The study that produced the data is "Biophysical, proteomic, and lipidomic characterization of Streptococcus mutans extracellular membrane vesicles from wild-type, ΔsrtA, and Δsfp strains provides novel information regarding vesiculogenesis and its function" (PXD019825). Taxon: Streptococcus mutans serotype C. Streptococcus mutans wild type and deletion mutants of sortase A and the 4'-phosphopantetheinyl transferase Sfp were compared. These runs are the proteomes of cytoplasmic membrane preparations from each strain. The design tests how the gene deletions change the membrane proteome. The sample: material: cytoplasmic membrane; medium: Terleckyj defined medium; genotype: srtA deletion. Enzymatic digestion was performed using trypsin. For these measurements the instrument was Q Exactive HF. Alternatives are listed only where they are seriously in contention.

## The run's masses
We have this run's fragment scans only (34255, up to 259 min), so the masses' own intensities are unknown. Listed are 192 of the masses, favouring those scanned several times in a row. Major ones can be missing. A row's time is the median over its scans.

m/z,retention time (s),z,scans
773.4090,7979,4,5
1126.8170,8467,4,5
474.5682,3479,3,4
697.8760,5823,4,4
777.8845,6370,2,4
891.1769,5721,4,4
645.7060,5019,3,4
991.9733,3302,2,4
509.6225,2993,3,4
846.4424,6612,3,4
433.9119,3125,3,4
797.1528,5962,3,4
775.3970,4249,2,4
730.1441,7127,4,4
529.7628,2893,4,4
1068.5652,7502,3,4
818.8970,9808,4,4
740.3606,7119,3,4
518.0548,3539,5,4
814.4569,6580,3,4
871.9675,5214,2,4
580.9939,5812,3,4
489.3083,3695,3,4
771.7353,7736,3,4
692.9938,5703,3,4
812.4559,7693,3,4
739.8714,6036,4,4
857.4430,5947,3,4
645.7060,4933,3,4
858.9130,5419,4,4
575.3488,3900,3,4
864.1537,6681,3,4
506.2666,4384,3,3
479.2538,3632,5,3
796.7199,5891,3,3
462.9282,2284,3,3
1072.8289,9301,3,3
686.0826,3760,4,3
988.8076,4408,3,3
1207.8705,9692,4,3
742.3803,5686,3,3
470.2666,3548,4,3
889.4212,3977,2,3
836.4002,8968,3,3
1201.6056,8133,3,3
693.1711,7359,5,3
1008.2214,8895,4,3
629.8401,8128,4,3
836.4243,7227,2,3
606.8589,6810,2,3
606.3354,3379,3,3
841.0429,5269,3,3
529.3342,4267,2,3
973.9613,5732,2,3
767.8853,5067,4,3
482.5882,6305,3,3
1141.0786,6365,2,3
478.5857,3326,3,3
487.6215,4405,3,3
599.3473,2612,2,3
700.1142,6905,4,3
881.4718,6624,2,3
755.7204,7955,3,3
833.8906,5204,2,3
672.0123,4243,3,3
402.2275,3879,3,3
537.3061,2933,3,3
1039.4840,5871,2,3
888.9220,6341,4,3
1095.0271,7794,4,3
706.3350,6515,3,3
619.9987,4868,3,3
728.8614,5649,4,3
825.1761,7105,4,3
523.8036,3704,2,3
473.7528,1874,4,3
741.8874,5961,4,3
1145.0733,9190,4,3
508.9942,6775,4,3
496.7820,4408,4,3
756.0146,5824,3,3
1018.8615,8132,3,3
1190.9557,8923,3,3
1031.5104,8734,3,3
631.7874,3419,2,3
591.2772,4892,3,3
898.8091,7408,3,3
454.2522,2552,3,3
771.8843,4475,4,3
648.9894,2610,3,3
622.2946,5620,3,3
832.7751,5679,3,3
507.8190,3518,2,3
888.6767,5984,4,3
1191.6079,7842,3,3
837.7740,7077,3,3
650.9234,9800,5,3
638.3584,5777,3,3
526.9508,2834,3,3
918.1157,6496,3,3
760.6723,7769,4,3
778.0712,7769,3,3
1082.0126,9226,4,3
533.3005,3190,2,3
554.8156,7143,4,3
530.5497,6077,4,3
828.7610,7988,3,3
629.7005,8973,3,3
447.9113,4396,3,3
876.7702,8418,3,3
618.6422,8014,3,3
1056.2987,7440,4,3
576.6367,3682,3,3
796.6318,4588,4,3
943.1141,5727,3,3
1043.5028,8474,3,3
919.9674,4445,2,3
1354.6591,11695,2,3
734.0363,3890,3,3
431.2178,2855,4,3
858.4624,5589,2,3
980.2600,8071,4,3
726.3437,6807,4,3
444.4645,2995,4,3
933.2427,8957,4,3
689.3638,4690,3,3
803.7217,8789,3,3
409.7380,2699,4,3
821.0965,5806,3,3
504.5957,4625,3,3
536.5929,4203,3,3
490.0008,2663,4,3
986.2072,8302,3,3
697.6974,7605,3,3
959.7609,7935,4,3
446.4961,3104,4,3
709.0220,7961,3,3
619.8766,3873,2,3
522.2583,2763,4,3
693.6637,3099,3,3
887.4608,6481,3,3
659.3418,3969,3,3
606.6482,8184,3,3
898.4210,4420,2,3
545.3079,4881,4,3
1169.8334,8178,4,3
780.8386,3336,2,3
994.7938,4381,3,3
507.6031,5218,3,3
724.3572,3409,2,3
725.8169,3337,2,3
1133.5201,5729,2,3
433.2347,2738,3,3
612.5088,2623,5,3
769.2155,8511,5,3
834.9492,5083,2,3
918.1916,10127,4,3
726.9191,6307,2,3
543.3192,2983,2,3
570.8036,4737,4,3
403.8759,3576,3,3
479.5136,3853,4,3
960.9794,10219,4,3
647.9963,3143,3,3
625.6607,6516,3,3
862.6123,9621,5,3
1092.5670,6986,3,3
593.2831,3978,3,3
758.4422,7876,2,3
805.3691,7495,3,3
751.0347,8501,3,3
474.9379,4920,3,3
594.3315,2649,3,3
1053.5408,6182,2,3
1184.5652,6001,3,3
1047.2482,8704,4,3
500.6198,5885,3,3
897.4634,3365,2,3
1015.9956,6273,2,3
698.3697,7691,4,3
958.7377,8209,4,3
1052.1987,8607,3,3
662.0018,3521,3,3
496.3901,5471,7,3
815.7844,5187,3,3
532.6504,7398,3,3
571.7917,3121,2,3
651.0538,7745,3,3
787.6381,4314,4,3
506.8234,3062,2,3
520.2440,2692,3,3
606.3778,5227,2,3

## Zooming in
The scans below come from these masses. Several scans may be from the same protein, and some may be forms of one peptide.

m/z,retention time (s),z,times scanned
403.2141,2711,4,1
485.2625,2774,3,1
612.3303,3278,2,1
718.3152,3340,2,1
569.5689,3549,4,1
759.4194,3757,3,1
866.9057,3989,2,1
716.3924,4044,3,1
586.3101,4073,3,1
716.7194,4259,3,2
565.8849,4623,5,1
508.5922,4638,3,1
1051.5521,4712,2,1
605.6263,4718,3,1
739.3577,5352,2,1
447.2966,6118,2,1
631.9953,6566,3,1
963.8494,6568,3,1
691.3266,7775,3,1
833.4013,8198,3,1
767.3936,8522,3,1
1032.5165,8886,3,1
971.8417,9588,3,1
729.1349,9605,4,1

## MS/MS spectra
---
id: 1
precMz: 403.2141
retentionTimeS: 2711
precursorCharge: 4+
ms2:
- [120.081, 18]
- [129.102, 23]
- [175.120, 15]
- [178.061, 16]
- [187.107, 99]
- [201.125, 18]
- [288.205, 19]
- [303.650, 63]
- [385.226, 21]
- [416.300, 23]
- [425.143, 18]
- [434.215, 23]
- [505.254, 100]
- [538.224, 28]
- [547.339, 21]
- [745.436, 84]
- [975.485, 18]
Call: LDVLGHDDPTMIRK [probable]
Interpreted peaks: 416.300 y3+ | 547.339 y4+ | 745.436 y6+ | 975.485 y8+ | 129.102 y1-H2O+ | 201.125 a2+ | 425.143 int(GHDD)

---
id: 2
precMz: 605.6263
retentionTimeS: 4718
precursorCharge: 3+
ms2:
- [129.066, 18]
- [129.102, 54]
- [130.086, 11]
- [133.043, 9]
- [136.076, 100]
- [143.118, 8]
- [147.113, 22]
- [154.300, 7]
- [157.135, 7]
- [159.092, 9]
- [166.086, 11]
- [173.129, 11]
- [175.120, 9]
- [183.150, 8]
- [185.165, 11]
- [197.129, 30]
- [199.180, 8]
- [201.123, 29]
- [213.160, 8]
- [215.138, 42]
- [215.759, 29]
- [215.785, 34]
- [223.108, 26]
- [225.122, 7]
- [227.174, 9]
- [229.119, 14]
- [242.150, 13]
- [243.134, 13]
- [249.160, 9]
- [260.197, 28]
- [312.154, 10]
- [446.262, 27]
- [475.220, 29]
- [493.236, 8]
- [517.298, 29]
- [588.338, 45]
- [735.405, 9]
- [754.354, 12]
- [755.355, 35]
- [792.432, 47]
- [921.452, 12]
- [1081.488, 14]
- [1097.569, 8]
Call: EISYIQC[+57.0215]EGFAAGELK [confident]
Interpreted peaks: 147.113 y1+ | 260.197 y2+ | 446.262 y4+ | 517.298 y5+ | 588.338 y6+ | 735.405 y7+ | 792.432 y8+ | 1081.488 y10+ | 243.134 b2+ | 493.236 b4+ | 129.102 y1-H2O+ | 130.086 y1-NH3+ | 225.122 b2-H2O+ | 312.154 b3-H2O+ | 475.220 b4-H2O+ | 215.138 a2+ | 129.066 int(AG) | 173.129 int(IS-CO) | 201.123 int(IS) | 242.150 int(IQ) | 133.043 C(cam) immonium | 136.076 Y immonium

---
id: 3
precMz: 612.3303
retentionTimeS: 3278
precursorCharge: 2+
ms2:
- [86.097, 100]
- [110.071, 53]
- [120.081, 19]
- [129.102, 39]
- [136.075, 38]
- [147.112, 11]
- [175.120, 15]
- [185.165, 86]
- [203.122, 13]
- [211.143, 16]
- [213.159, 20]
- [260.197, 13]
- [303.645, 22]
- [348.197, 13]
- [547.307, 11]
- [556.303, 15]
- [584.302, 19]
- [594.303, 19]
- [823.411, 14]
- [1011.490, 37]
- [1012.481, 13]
Call: LVTSFETADIK [confident]
Interpreted peaks: 147.112 y1+ | 260.197 y2+ | 547.307 y5+ | 823.411 y7+ | 1011.490 y9+ | 213.159 b2+ | 129.102 y1-H2O+ | 185.165 a2+ | 86.097 L/I immonium | 120.081 F immonium

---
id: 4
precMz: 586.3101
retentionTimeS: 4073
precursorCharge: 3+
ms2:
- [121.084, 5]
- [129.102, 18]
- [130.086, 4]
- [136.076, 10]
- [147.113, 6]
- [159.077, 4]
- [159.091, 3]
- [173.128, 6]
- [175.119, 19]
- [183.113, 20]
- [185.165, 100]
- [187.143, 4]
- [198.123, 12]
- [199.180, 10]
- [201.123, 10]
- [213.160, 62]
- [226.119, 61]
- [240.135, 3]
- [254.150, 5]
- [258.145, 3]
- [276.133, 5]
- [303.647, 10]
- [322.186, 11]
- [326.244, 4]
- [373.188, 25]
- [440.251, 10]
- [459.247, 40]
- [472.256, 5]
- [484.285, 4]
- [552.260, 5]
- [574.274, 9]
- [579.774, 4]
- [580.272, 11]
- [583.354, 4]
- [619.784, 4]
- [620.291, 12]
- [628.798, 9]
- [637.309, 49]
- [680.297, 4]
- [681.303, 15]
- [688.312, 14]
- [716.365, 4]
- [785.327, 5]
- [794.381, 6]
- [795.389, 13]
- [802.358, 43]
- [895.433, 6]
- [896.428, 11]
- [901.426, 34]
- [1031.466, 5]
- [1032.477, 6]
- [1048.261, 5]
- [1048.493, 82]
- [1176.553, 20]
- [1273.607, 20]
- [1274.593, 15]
Call: VLISAPQFVNNDHFR [confident]
Interpreted peaks: 175.119 y1+ | 322.186 y2+ | 459.247 y3+ | 574.274 y4+ | 688.312 y5+ | 802.358 y6+ | 901.426 y7+ | 1048.493 y8+ | 1176.553 y9+ | 1273.607 y10+ | 637.309 y10++ | 213.160 b2+ | 326.244 b3+ | 785.327 y6-NH3+ | 1031.466 y8-NH3+ | 579.774 y9-H2O++ | 580.272 y9-NH3++ | 628.798 y10-NH3++ | 185.165 a2+ | 159.077 int(SA) | 173.128 int(IS-CO) | 183.113 int(IS-H2O) | 198.123 int(PQ-CO) | 201.123 int(IS) | 226.119 int(PQ) | 276.133 int(QF) | 373.188 int(PQF) | 472.256 int(PQFV) | 1032.477 y8-NH3+ M+1

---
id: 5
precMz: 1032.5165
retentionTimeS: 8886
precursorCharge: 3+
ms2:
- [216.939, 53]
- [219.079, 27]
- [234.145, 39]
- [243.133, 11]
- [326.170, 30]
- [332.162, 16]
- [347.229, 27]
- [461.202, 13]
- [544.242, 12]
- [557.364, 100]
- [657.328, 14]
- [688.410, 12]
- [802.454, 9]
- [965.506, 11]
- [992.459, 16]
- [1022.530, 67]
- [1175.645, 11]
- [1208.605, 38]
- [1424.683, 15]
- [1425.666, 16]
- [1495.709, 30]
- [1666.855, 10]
Call: SMIETLTDTPVELGIASEWGYNMPLLSK [confident]
Interpreted peaks: 234.145 y2+ | 347.229 y3+ | 557.364 y5+ | 688.410 y6+ | 802.454 y7+ | 965.506 y8+ | 1022.530 y9+ | 1208.605 y10+ | 1424.683 y12+ | 1495.709 y13+ | 219.079 b2+ | 332.162 b3+ | 461.202 b4+ | 992.459 b9+ | 544.242 b5-H2O+ | 657.328 b6-H2O+ | 243.133 int(IE) | 326.170 int(PVE)

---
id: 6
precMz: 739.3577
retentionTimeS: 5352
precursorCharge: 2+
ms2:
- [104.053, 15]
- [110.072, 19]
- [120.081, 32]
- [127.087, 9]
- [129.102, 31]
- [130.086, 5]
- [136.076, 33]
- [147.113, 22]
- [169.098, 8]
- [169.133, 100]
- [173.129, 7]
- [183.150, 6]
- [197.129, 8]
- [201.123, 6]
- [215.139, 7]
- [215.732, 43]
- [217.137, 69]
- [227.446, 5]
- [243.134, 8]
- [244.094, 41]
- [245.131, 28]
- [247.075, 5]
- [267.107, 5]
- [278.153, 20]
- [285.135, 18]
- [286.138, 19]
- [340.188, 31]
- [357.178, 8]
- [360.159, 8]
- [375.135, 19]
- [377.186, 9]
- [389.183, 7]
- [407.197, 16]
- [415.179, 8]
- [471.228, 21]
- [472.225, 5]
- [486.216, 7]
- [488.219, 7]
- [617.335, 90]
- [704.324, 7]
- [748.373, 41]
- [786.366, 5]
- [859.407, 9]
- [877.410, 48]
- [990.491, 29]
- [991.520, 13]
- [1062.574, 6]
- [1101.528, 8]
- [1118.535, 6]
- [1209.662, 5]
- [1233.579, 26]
Call: LMDQIEMPLEMK [confident]
Interpreted peaks: 147.113 y1+ | 278.153 y2+ | 407.197 y3+ | 617.335 y5+ | 748.373 y6+ | 877.410 y7+ | 990.491 y8+ | 1233.579 y10+ | 245.131 b2+ | 360.159 b3+ | 488.219 b4+ | 129.102 y1-H2O+ | 130.086 y1-NH3+ | 389.183 y3-H2O+ | 859.407 y7-H2O+ | 1101.528 y9-NH3+ | 217.137 a2+ | 215.139 int(IE-CO) | 243.134 int(IE) | 244.094 int(DQ) | 247.075 int(MD) | 340.188 int(PLE) | 357.178 int(DQI) | 375.135 int(MDQ) | 471.228 int(IEMP) | 486.216 int(DQIE) | 104.053 M immonium

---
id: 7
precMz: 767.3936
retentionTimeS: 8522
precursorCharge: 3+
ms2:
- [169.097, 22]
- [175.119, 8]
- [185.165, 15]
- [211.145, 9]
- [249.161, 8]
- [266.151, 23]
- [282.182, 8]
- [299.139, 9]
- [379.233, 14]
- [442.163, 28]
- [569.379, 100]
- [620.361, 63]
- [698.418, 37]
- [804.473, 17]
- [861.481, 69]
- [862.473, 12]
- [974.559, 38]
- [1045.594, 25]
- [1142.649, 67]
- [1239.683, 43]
Call: YYDFIEVMPPALYEPLLAR [confident]
Interpreted peaks: 175.119 y1+ | 569.379 y5+ | 698.418 y6+ | 861.481 y7+ | 974.559 y8+ | 1045.594 y9+ | 1142.649 y10+ | 620.361 y11++ | 442.163 b3+ | 299.139 a2+ | 169.097 int(PA) | 211.145 int(PL) | 266.151 int(PPA) | 282.182 int(PAL) | 379.233 int(PPAL)

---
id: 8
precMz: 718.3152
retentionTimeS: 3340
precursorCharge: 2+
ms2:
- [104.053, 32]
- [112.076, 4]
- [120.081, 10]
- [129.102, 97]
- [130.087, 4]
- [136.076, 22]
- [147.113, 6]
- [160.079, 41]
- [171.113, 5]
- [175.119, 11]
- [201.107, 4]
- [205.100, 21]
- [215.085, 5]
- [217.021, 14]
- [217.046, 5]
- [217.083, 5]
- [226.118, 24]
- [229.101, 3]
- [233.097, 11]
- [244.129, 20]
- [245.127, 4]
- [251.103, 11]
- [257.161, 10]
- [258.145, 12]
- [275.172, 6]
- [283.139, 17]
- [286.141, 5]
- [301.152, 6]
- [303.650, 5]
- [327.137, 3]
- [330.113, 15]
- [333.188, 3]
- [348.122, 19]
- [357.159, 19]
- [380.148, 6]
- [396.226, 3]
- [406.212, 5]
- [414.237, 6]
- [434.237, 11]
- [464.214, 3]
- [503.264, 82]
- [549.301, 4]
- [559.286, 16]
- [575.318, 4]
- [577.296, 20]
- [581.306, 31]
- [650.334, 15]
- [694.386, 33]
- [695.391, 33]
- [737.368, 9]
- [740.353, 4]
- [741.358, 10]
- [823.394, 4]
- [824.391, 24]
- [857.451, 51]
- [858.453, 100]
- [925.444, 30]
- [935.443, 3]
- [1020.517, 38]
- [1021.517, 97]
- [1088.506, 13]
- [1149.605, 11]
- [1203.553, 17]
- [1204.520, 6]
Call: MTDYTSSFPMQK [confident]
Interpreted peaks: 147.113 y1+ | 275.172 y2+ | 406.212 y3+ | 503.264 y4+ | 650.334 y5+ | 737.368 y6+ | 824.391 y7+ | 925.444 y8+ | 1088.506 y9+ | 1203.553 y10+ | 233.097 b2+ | 348.122 b3+ | 129.102 y1-H2O+ | 130.087 y1-NH3+ | 257.161 y2-H2O+ | 258.145 y2-NH3+ | 215.085 b2-H2O+ | 330.113 b3-H2O+ | 205.100 a2+ | 357.159 int(PMQ) | 380.148 int(TDY) | 104.053 M immonium | 120.081 F immonium | 136.076 Y immonium
Likely interfering peptide: LGDKYYLFTASR [z=2] - 171.113 b2+ | 175.119 y1+ | 286.141 b3+ | 333.188 y3+ | 414.237 b4+ | 434.237 y4+ | 577.296 b5+ | 581.306 y5+ | 694.386 y6+ | 857.451 y7+ | 1020.517 y8+

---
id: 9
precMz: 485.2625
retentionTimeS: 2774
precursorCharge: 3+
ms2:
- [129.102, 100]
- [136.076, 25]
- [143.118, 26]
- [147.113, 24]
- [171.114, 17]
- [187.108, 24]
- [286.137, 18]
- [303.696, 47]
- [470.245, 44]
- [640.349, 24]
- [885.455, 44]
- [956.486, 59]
Call: IGIDVAGSTGIGHTR [probable]
Interpreted peaks: 470.245 y4+ | 640.349 y6+ | 885.455 y9+ | 956.486 y10+ | 171.114 b2+ | 143.118 a2+ | 286.137 int(GID)

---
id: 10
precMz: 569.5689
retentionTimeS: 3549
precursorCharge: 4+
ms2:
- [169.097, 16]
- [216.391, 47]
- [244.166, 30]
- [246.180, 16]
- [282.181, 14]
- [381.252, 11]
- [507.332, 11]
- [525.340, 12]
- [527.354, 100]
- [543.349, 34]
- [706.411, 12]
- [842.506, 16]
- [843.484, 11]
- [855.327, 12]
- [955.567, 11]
Call: KLISTYADENGKLTVDPAIVK [probable]
Interpreted peaks: 246.180 y2+ | 527.354 y5+ | 543.349 b5+ | 706.411 b6+ | 525.340 b5-H2O+ | 169.097 int(PA) | 282.181 int(PAI) | 381.252 int(PAIV)

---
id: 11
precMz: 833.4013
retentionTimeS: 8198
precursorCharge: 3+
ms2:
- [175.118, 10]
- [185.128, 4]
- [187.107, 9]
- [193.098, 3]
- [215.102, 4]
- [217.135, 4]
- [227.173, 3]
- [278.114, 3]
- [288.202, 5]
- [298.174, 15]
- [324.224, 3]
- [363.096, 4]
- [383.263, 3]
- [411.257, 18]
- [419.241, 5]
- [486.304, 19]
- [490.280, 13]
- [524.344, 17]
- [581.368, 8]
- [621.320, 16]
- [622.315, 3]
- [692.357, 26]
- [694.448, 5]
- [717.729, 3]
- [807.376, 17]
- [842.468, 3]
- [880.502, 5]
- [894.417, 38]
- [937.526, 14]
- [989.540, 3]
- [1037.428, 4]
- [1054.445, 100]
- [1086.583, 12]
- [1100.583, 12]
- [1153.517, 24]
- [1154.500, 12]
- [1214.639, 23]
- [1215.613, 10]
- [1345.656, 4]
Call: SPLLIGLGEGYNMVC[+57.0215]SDAMAMIR [confident]
Interpreted peaks: 175.118 y1+ | 288.202 y2+ | 419.241 y3+ | 490.280 y4+ | 621.320 y5+ | 692.357 y6+ | 807.376 y7+ | 894.417 y8+ | 1054.445 y9+ | 1153.517 y10+ | 298.174 b3+ | 411.257 b4+ | 524.344 b5+ | 581.368 b6+ | 694.448 b7+ | 880.502 b9+ | 937.526 b10+ | 1100.583 b11+ | 1214.639 b12+ | 1345.656 b13+ | 1037.428 y9-NH3+ | 383.263 a4+ | 227.173 int(LL) | 278.114 int(YN) | 324.224 int(PLL) | 363.096 int(C[+57.0215]SD)

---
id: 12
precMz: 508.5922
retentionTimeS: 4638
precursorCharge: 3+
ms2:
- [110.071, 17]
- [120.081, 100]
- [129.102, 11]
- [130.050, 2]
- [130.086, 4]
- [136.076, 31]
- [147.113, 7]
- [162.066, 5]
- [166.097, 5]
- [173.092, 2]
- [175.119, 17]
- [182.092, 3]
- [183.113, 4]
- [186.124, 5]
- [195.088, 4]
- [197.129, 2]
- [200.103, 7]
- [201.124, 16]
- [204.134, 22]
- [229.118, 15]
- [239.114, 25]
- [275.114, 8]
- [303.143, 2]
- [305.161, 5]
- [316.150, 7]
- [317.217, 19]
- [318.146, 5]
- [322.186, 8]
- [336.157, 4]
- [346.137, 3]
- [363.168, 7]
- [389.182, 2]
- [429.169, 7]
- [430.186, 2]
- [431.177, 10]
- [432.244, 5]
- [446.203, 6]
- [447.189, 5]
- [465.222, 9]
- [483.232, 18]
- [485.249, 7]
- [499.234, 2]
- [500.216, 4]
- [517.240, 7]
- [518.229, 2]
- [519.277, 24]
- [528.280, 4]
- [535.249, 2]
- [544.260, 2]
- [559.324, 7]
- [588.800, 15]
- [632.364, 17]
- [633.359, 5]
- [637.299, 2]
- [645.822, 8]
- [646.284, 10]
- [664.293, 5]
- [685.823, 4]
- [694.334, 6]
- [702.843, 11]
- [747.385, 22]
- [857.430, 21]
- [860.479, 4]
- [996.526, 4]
Call: QAYTAELDLSDIGK [confident]
Interpreted peaks: 147.113 y1+ | 204.134 y2+ | 317.217 y3+ | 432.244 y4+ | 519.277 y5+ | 632.364 y6+ | 747.385 y7+ | 860.479 y8+ | 200.103 b2+ | 363.168 b3+ | 535.249 b5+ | 664.293 b6+ | 129.102 y1-H2O+ | 130.086 y1-NH3+ | 186.124 y2-H2O+ | 182.092 b2-H2O+ | 346.137 b3-NH3+ | 446.203 b4-H2O+ | 447.189 b4-NH3+ | 517.240 b5-H2O+ | 518.229 b5-NH3+ | 646.284 b6-H2O+ | 316.150 int(DLS) | 318.146 int(AYT-H2O) | 336.157 int(AYT) | 431.177 int(DLSD) | 136.076 Y immonium

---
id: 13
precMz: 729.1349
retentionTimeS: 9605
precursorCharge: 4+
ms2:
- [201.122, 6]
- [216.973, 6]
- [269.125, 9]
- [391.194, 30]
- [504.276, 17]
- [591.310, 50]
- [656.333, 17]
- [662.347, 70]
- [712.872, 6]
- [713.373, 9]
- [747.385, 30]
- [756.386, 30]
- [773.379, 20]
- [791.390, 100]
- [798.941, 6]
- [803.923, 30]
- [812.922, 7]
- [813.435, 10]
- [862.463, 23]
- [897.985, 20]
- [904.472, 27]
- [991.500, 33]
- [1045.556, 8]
Call: KEALEFDLVHELSIVAQSIEASLSER [confident]
Interpreted peaks: 391.194 y3+ | 504.276 y4+ | 591.310 y5+ | 662.347 y6+ | 791.390 y7+ | 904.472 y8+ | 991.500 y9+ | 1045.556 b9+ | 656.333 b11++ | 712.872 b12++ | 756.386 b13++ | 812.922 b14++ | 862.463 b15++ | 897.985 b16++ | 773.379 y7-H2O+ | 747.385 b13-H2O++ | 803.923 b14-H2O++ | 201.122 int(LS) | 713.373 b12++ M+1

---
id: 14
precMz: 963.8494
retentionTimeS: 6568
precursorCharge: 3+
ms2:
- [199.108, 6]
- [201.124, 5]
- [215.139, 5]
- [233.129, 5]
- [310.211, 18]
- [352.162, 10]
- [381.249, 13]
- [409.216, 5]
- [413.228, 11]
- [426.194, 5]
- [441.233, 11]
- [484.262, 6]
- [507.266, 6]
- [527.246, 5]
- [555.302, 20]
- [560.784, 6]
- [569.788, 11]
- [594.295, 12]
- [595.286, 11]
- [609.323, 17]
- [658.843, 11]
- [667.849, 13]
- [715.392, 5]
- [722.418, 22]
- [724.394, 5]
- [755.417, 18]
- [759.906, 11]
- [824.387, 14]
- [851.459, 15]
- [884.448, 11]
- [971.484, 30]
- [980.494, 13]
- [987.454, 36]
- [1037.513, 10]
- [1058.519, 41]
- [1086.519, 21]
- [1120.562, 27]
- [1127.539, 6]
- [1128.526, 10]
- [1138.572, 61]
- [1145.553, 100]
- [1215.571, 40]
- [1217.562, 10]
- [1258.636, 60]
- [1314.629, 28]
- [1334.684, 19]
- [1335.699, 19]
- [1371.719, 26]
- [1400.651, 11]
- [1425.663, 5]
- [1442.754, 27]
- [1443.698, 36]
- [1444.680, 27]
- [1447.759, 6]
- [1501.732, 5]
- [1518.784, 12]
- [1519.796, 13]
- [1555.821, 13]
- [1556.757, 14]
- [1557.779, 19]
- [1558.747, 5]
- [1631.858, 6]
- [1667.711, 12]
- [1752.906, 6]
Call: HGTISLIEEGTPVLALISSSETVAAHTR [confident]
Interpreted peaks: 413.228 y3+ | 484.262 y4+ | 555.302 y5+ | 755.417 y7+ | 884.448 y8+ | 971.484 y9+ | 1058.519 y10+ | 1145.553 y11+ | 1258.636 y12+ | 1371.719 y13+ | 1442.754 y14+ | 1555.821 y15+ | 409.216 b4+ | 609.323 b6+ | 722.418 b7+ | 851.459 b8+ | 980.494 b9+ | 1037.513 b10+ | 1138.572 b11+ | 569.788 b11++ | 1334.684 b13+ | 667.849 b13++ | 1447.759 b14+ | 724.394 b14++ | 759.906 b15++ | 1127.539 y11-H2O+ | 1128.526 y11-NH3+ | 1120.562 b11-H2O+ | 560.784 b11-H2O++ | 658.843 b13-H2O++ | 715.392 b14-H2O++ | 199.108 int(TP) | 201.124 int(IS) | 215.139 int(TI) | 310.211 int(PVL) | 381.249 int(PVLA)
Likely interfering peptide: GNPTLEVEVYTESGAFGR [z=2] - 507.266 y5+ | 594.295 y6+ | 824.387 y8+ | 987.454 y9+ | 1086.519 y10+ | 1314.629 y12+ | 1556.757 y14+

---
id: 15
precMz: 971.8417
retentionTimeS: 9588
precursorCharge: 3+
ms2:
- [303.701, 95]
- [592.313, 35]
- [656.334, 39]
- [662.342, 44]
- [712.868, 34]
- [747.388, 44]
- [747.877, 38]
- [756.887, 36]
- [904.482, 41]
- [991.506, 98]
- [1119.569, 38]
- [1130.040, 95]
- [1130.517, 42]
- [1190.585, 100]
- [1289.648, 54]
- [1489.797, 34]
The same neutral mass as scan 13, at another charge and at about the same time. The peaks in common include that scan's b11++, b12++, y6+, y8+ and y9+.
Call: KEALEFDLVHELSIVAQSIEASLSER [probable]
Interpreted peaks: 662.342 y6+ | 904.482 y8+ | 991.506 y9+ | 1119.569 y10+ | 1190.585 y11+ | 1289.648 y12+ | 1489.797 y14+ | 656.334 b11++ | 712.868 b12++ | 747.388 b13-H2O++ | 747.877 b13-NH3++

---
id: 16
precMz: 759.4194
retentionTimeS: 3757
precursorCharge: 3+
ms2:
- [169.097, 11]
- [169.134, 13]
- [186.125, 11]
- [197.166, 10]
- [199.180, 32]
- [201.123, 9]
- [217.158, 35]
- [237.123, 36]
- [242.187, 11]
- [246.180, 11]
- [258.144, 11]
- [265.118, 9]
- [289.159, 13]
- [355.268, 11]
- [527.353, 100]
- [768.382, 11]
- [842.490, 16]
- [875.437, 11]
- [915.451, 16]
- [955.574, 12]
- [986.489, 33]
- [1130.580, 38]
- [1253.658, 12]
Call: KLISTYADEN[+0.9840]GKLTVDPAIVK [likely] / KLISTYADENGKLTVDPAIVK as its M+1 isotope [unlikely]
Interpreted peaks under the best match: 246.180 y2+ | 527.353 y5+ | 842.490 y8+ | 955.574 y9+ | 242.187 b2+ | 355.268 b3+ | 768.382 b14++ | 875.437 b16++ | 169.134 b3-H2O++ | 915.451 b17-NH3++ | 169.097 int(PA) | 201.123 int(IS) | 237.123 int(TY-CO) | 265.118 int(TY)

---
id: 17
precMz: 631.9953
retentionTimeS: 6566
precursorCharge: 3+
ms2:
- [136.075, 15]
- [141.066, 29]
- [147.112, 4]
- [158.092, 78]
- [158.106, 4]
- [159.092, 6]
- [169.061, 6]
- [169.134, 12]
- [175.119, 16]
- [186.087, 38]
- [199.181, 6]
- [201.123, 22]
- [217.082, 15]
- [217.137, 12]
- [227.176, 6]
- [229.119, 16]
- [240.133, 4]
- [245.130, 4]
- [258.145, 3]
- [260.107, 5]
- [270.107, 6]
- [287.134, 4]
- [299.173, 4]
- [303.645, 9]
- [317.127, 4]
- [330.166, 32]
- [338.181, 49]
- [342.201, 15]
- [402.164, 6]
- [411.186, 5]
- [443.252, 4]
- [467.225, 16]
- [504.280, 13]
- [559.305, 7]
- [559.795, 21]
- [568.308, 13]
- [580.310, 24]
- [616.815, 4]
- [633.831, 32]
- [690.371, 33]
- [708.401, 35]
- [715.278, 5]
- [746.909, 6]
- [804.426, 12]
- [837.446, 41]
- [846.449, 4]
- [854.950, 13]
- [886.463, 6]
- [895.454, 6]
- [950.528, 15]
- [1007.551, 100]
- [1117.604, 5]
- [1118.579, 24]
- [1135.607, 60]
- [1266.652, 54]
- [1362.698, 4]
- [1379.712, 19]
Call: NATDILMQGLEKLEYR [confident]
Interpreted peaks: 175.119 y1+ | 338.181 y2+ | 467.225 y3+ | 580.310 y4+ | 708.401 y5+ | 837.446 y6+ | 950.528 y7+ | 1007.551 y8+ | 504.280 y8++ | 1135.607 y9+ | 568.308 y9++ | 1266.652 y10+ | 633.831 y10++ | 690.371 y11++ | 746.909 y12++ | 804.426 y13++ | 854.950 y14++ | 186.087 b2+ | 287.134 b3+ | 402.164 b4+ | 1117.604 y9-H2O+ | 1118.579 y9-NH3+ | 559.305 y9-H2O++ | 559.795 y9-NH3++ | 1362.698 y11-NH3+ | 169.061 b2-NH3+ | 270.107 b3-NH3+ | 158.092 a2+ | 199.181 int(IL-CO) | 201.123 int(DI-CO) | 217.082 int(TD) | 217.137 int(LM-CO) | 227.176 int(IL) | 229.119 int(DI) | 240.133 int(EK-H2O) | 245.130 int(LM) | 258.145 int(EK) | 260.107 int(MQ) | 299.173 int(QGL) | 317.127 int(MQG) | 330.166 int(TDI) | 342.201 int(DIL) | 443.252 int(TDIL) | 136.075 Y immonium

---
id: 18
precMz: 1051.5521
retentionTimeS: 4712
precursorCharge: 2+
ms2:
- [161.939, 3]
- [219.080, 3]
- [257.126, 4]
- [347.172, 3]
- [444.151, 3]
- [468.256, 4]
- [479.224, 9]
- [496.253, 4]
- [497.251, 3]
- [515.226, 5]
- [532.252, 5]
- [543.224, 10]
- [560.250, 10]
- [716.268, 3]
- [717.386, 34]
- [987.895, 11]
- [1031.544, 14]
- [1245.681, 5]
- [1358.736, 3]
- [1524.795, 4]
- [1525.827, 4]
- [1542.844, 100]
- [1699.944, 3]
Call: ANAM[+15.9949]GVPSLTITNVPGSTLSR [probable]
Interpreted peaks: 717.386 y7+ | 1031.544 y10+ | 1245.681 y12+ | 1542.844 y15+ | 257.126 b3+ | 560.250 b6+ | 1525.827 y15-NH3+ | 444.151 b5-NH3+ | 496.253 b6-CH4SO+ | 543.224 b6-NH3+ | 532.252 a6+ | 219.080 int(AM[+15.9949])

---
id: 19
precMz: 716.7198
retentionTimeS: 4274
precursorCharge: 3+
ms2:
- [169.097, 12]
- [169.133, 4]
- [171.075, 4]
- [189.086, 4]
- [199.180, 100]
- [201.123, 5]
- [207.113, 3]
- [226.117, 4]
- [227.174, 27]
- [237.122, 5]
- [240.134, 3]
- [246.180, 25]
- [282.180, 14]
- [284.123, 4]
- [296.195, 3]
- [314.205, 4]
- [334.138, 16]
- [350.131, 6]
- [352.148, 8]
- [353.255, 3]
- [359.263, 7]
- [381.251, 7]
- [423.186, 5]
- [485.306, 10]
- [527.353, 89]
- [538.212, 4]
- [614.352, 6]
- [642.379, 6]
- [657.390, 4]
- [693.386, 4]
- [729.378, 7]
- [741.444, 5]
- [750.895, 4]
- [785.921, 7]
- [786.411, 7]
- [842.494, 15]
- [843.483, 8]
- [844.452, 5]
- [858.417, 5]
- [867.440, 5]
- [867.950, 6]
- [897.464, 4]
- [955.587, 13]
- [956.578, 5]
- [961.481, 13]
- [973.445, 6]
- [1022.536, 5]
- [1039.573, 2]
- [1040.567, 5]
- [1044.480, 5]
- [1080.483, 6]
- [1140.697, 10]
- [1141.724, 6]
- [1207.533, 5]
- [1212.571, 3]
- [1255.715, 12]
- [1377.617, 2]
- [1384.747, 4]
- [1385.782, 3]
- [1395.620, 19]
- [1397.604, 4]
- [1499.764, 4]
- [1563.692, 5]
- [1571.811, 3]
Call: LISTYADEN[+0.9840]GKLTVDPAIVK [confident]
Interpreted peaks: 246.180 y2+ | 359.263 y3+ | 527.353 y5+ | 642.379 y6+ | 741.444 y7+ | 842.494 y8+ | 955.587 y9+ | 1140.697 y11+ | 1255.715 y12+ | 1384.747 y13+ | 1499.764 y14+ | 785.921 y15++ | 867.440 y16++ | 961.481 y18++ | 227.174 b2+ | 314.205 b3+ | 296.195 b3-H2O+ | 199.180 a2+ | 169.097 int(PA) | 171.075 int(ST-H2O) | 189.086 int(ST) | 201.123 int(IS) | 282.180 int(PAI) | 284.123 int(DPA) | 334.138 int(STY-H2O) | 350.131 int(YAD) | 352.148 int(STY) | 381.251 int(PAIV) | 423.186 int(STYA)

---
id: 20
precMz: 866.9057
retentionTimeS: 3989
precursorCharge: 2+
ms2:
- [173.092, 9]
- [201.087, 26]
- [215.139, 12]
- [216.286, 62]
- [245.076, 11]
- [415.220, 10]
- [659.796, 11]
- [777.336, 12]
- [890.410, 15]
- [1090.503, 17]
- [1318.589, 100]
Call: AEITPMAEIETEENR [probable]
Interpreted peaks: 777.336 y6+ | 890.410 y7+ | 1090.503 y9+ | 1318.589 y11+ | 659.796 y11++ | 201.087 b2+ | 415.220 b4+ | 173.092 a2+ | 215.139 int(IT)

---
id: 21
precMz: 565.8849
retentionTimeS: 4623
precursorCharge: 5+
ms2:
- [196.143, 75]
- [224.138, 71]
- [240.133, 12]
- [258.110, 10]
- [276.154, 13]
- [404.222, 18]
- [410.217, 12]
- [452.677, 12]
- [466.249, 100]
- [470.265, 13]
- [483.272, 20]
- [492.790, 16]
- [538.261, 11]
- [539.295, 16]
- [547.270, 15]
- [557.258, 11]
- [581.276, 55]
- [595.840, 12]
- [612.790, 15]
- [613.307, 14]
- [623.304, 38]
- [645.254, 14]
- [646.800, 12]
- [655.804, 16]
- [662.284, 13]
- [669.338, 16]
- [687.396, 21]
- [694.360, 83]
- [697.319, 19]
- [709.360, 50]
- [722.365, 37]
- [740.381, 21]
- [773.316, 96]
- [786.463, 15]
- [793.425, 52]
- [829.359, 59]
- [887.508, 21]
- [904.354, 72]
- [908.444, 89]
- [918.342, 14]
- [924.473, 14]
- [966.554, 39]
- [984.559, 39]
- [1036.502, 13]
Call: RVEFHAHTNMSTMDALPTVEQLVAK [probable]
Interpreted peaks: 687.396 y6+ | 786.463 y7+ | 887.508 y8+ | 984.559 y9+ | 492.790 y9++ | 924.473 y17++ | 669.338 b5+ | 740.381 b6+ | 655.804 b11++ | 829.359 b14++ | 966.554 y9-H2O+ | 793.425 y15-NH3++ | 722.365 b6-H2O+ | 538.261 b9-NH3++ | 646.800 b11-H2O++ | 697.319 b12-H2O++

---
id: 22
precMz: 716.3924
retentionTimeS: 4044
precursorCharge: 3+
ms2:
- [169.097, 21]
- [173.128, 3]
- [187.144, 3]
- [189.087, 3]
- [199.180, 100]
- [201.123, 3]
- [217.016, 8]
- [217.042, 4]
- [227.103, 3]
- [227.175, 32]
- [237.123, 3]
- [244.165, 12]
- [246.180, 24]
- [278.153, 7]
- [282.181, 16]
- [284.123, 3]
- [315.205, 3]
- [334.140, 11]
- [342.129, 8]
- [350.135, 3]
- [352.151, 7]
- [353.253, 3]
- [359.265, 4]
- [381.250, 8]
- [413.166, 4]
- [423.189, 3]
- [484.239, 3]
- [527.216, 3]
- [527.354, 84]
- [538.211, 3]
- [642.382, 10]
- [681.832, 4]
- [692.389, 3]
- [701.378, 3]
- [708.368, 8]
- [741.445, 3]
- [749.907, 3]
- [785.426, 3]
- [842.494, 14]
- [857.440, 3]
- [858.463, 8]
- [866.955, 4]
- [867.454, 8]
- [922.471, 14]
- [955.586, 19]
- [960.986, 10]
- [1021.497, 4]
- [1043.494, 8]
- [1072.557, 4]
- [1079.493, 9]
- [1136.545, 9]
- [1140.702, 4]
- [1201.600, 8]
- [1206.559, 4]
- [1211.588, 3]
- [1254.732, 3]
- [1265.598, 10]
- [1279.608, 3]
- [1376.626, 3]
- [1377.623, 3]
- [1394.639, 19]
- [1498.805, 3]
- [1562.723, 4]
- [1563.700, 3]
Compared with scan 19, the neutral mass is about 0.98 Da lighter. Recurring here: that scan's y2+, y3+, y5+, y6+, y7+, y8+, y9+ and y11+. Moved by the same mass, divided by the ion's charge: that scan's y12+ to 1254.732, y14+ to 1498.805, y15++ to 785.426, y16++ to 866.955, y18++ to 960.986.
Call: LISTYADENGKLTVDPAIVK [confident]
Interpreted peaks: 246.180 y2+ | 359.265 y3+ | 527.354 y5+ | 642.382 y6+ | 741.445 y7+ | 842.494 y8+ | 955.586 y9+ | 1140.702 y11+ | 1254.732 y12+ | 692.389 y13++ | 1498.805 y14+ | 749.907 y14++ | 785.426 y15++ | 866.955 y16++ | 960.986 y18++ | 227.175 b2+ | 199.180 a2+ | 173.128 int(IS-CO) | 189.087 int(ST) | 201.123 int(IS) | 282.181 int(PAI) | 284.123 int(DPA) | 334.140 int(STY-H2O) | 350.135 int(YAD) | 352.151 int(STY) | 381.250 int(PAIV) | 867.454 y16++ M+1
Likely interfering peptide: APEDVDVFM[+15.9949]VAPK [z=2] - 169.097 b2+ | 244.165 y2+ | 413.166 b4+ | 708.368 y6+ | 922.471 y8+ | 1265.598 y11+

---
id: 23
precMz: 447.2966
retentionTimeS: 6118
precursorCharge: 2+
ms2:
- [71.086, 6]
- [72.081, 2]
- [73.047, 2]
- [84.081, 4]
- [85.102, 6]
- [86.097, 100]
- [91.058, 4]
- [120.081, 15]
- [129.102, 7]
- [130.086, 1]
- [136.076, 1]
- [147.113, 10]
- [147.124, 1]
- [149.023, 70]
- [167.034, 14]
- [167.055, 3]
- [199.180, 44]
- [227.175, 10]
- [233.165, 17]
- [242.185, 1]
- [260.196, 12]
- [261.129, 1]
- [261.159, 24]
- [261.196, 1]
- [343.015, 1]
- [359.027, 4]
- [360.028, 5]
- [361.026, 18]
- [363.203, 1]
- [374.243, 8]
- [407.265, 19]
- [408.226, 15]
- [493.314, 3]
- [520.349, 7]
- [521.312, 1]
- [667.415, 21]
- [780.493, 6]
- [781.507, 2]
Call: LLFIFLK [confident]
Interpreted peaks: 147.113 y1+ | 260.196 y2+ | 407.265 y3+ | 520.349 y4+ | 667.415 y5+ | 780.493 y6+ | 227.175 b2+ | 374.243 b3+ | 129.102 y1-H2O+ | 130.086 y1-NH3+ | 242.185 y2-H2O+ | 199.180 a2+ | 233.165 int(LF-CO) | 261.159 int(LF) | 408.226 int(FIF) | 521.312 int(LFIF) | 84.081 K-NH3 immonium | 86.097 L/I immonium | 120.081 F immonium

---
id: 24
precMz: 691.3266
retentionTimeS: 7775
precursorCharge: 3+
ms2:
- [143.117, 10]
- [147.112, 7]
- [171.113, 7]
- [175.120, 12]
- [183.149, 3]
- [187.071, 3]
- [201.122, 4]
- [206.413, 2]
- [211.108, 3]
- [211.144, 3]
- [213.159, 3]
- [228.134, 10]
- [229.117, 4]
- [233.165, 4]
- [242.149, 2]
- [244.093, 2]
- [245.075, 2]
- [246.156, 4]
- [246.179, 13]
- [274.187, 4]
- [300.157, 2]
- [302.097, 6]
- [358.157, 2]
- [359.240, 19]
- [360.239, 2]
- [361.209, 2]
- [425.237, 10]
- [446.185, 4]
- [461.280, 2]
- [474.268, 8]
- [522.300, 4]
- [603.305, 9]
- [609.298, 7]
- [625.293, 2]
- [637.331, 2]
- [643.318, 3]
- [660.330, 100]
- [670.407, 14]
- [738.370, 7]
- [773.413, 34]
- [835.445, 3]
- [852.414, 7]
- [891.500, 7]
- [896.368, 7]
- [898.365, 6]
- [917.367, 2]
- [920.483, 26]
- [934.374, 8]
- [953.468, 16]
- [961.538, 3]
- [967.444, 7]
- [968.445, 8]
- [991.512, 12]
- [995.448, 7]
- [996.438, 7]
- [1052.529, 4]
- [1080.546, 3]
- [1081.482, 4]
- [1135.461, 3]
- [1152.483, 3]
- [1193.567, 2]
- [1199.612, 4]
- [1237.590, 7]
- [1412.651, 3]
Call: TTNEMLDEFAFLGEDLAR [confident]
Interpreted peaks: 175.120 y1+ | 246.156 y2+ | 359.240 y3+ | 474.268 y4+ | 603.305 y5+ | 660.330 y6+ | 773.413 y7+ | 920.483 y8+ | 991.512 y9+ | 446.185 b4+ | 934.374 b8+ | 1152.483 b10+ | 1412.651 b12+ | 917.367 b8-NH3+ | 1135.461 b10-NH3+ | 143.117 int(LG-CO) | 171.113 int(LG) | 187.071 int(GE) | 201.122 int(LD-CO) | 229.117 int(LD) | 244.093 int(NE) | 245.075 int(DE) | 300.157 int(LGE) | 302.097 int(GED) | 358.157 int(LDE)

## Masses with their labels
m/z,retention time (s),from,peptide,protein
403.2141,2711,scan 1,LDVLGHDDPTMIRK,polC
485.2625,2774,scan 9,IGIDVAGSTGIGHTR,glmS
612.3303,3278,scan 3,LVTSFETADIK,polC
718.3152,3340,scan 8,MTDYTSSFPMQK,polC
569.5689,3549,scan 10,KLISTYADENGKLTVDPAIVK,glmS (or a close relative)
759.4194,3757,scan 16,KLISTYADEN[+0.9840]GKLTVDPAIVK (uncertain),glmS (or a close relative)
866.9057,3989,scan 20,AEITPMAEIETEENR,polC
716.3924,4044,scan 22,LISTYADENGKLTVDPAIVK,glmS (or a close relative)
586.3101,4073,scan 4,VLISAPQFVNNDHFR,polC
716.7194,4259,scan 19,LISTYADEN[+0.9840]GKLTVDPAIVK,glmS (or a close relative)
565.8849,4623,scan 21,RVEFHAHTNMSTMDALPTVEQLVAK,polC
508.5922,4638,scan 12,QAYTAELDLSDIGK,glmS
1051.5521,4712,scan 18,ANAM[+15.9949]GVPSLTITNVPGSTLSR,glmS
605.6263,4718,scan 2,EISYIQC[+57.0215]EGFAAGELK,glmS
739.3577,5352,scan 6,LMDQIEMPLEMK,polC
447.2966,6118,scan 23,LLFIFLK,polC
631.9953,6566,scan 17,NATDILMQGLEKLEYR,glmS
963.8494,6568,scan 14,HGTISLIEEGTPVLALISSSETVAAHTR,glmS
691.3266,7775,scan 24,TTNEMLDEFAFLGEDLAR,polC
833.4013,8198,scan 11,SPLLIGLGEGYNMVC[+57.0215]SDAMAMIR,glmS
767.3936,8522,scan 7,YYDFIEVMPPALYEPLLAR,polC
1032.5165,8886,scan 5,SMIETLTDTPVELGIASEWGYNMPLLSK,glmS
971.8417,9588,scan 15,KEALEFDLVHELSIVAQSIEASLSER,glmS
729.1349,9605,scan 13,KEALEFDLVHELSIVAQSIEASLSER,glmS

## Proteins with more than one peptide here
- Scans 1, 3, 4, 6, 7, 8, 20, 21, 23 and 24: 10 peptides of DNA polymerase III PolC-type (polC, Q8DWE0). These scans cover residues 8-19, 63-73, 124-138, 227-241, 267-278, 338-362, 580-586, 690-708, 787-804 and 1106-1119 of its 1465 residues.
- Scans 2, 5, 9, 10, 11, 12, 13, 14, 15, 16, 17, 18, 19 and 22: 11 peptides of Glutamine--fructose-6-phosphate aminotransferase [isomerizing] (glmS, Q8DTY0). These scans cover residues 12-27, 59-73, 177-199, 233-246, 266-286, 311-338, 361-381, 424-449 and 487-530 of its 604 residues. 2 of the peptides could also come from a close relative.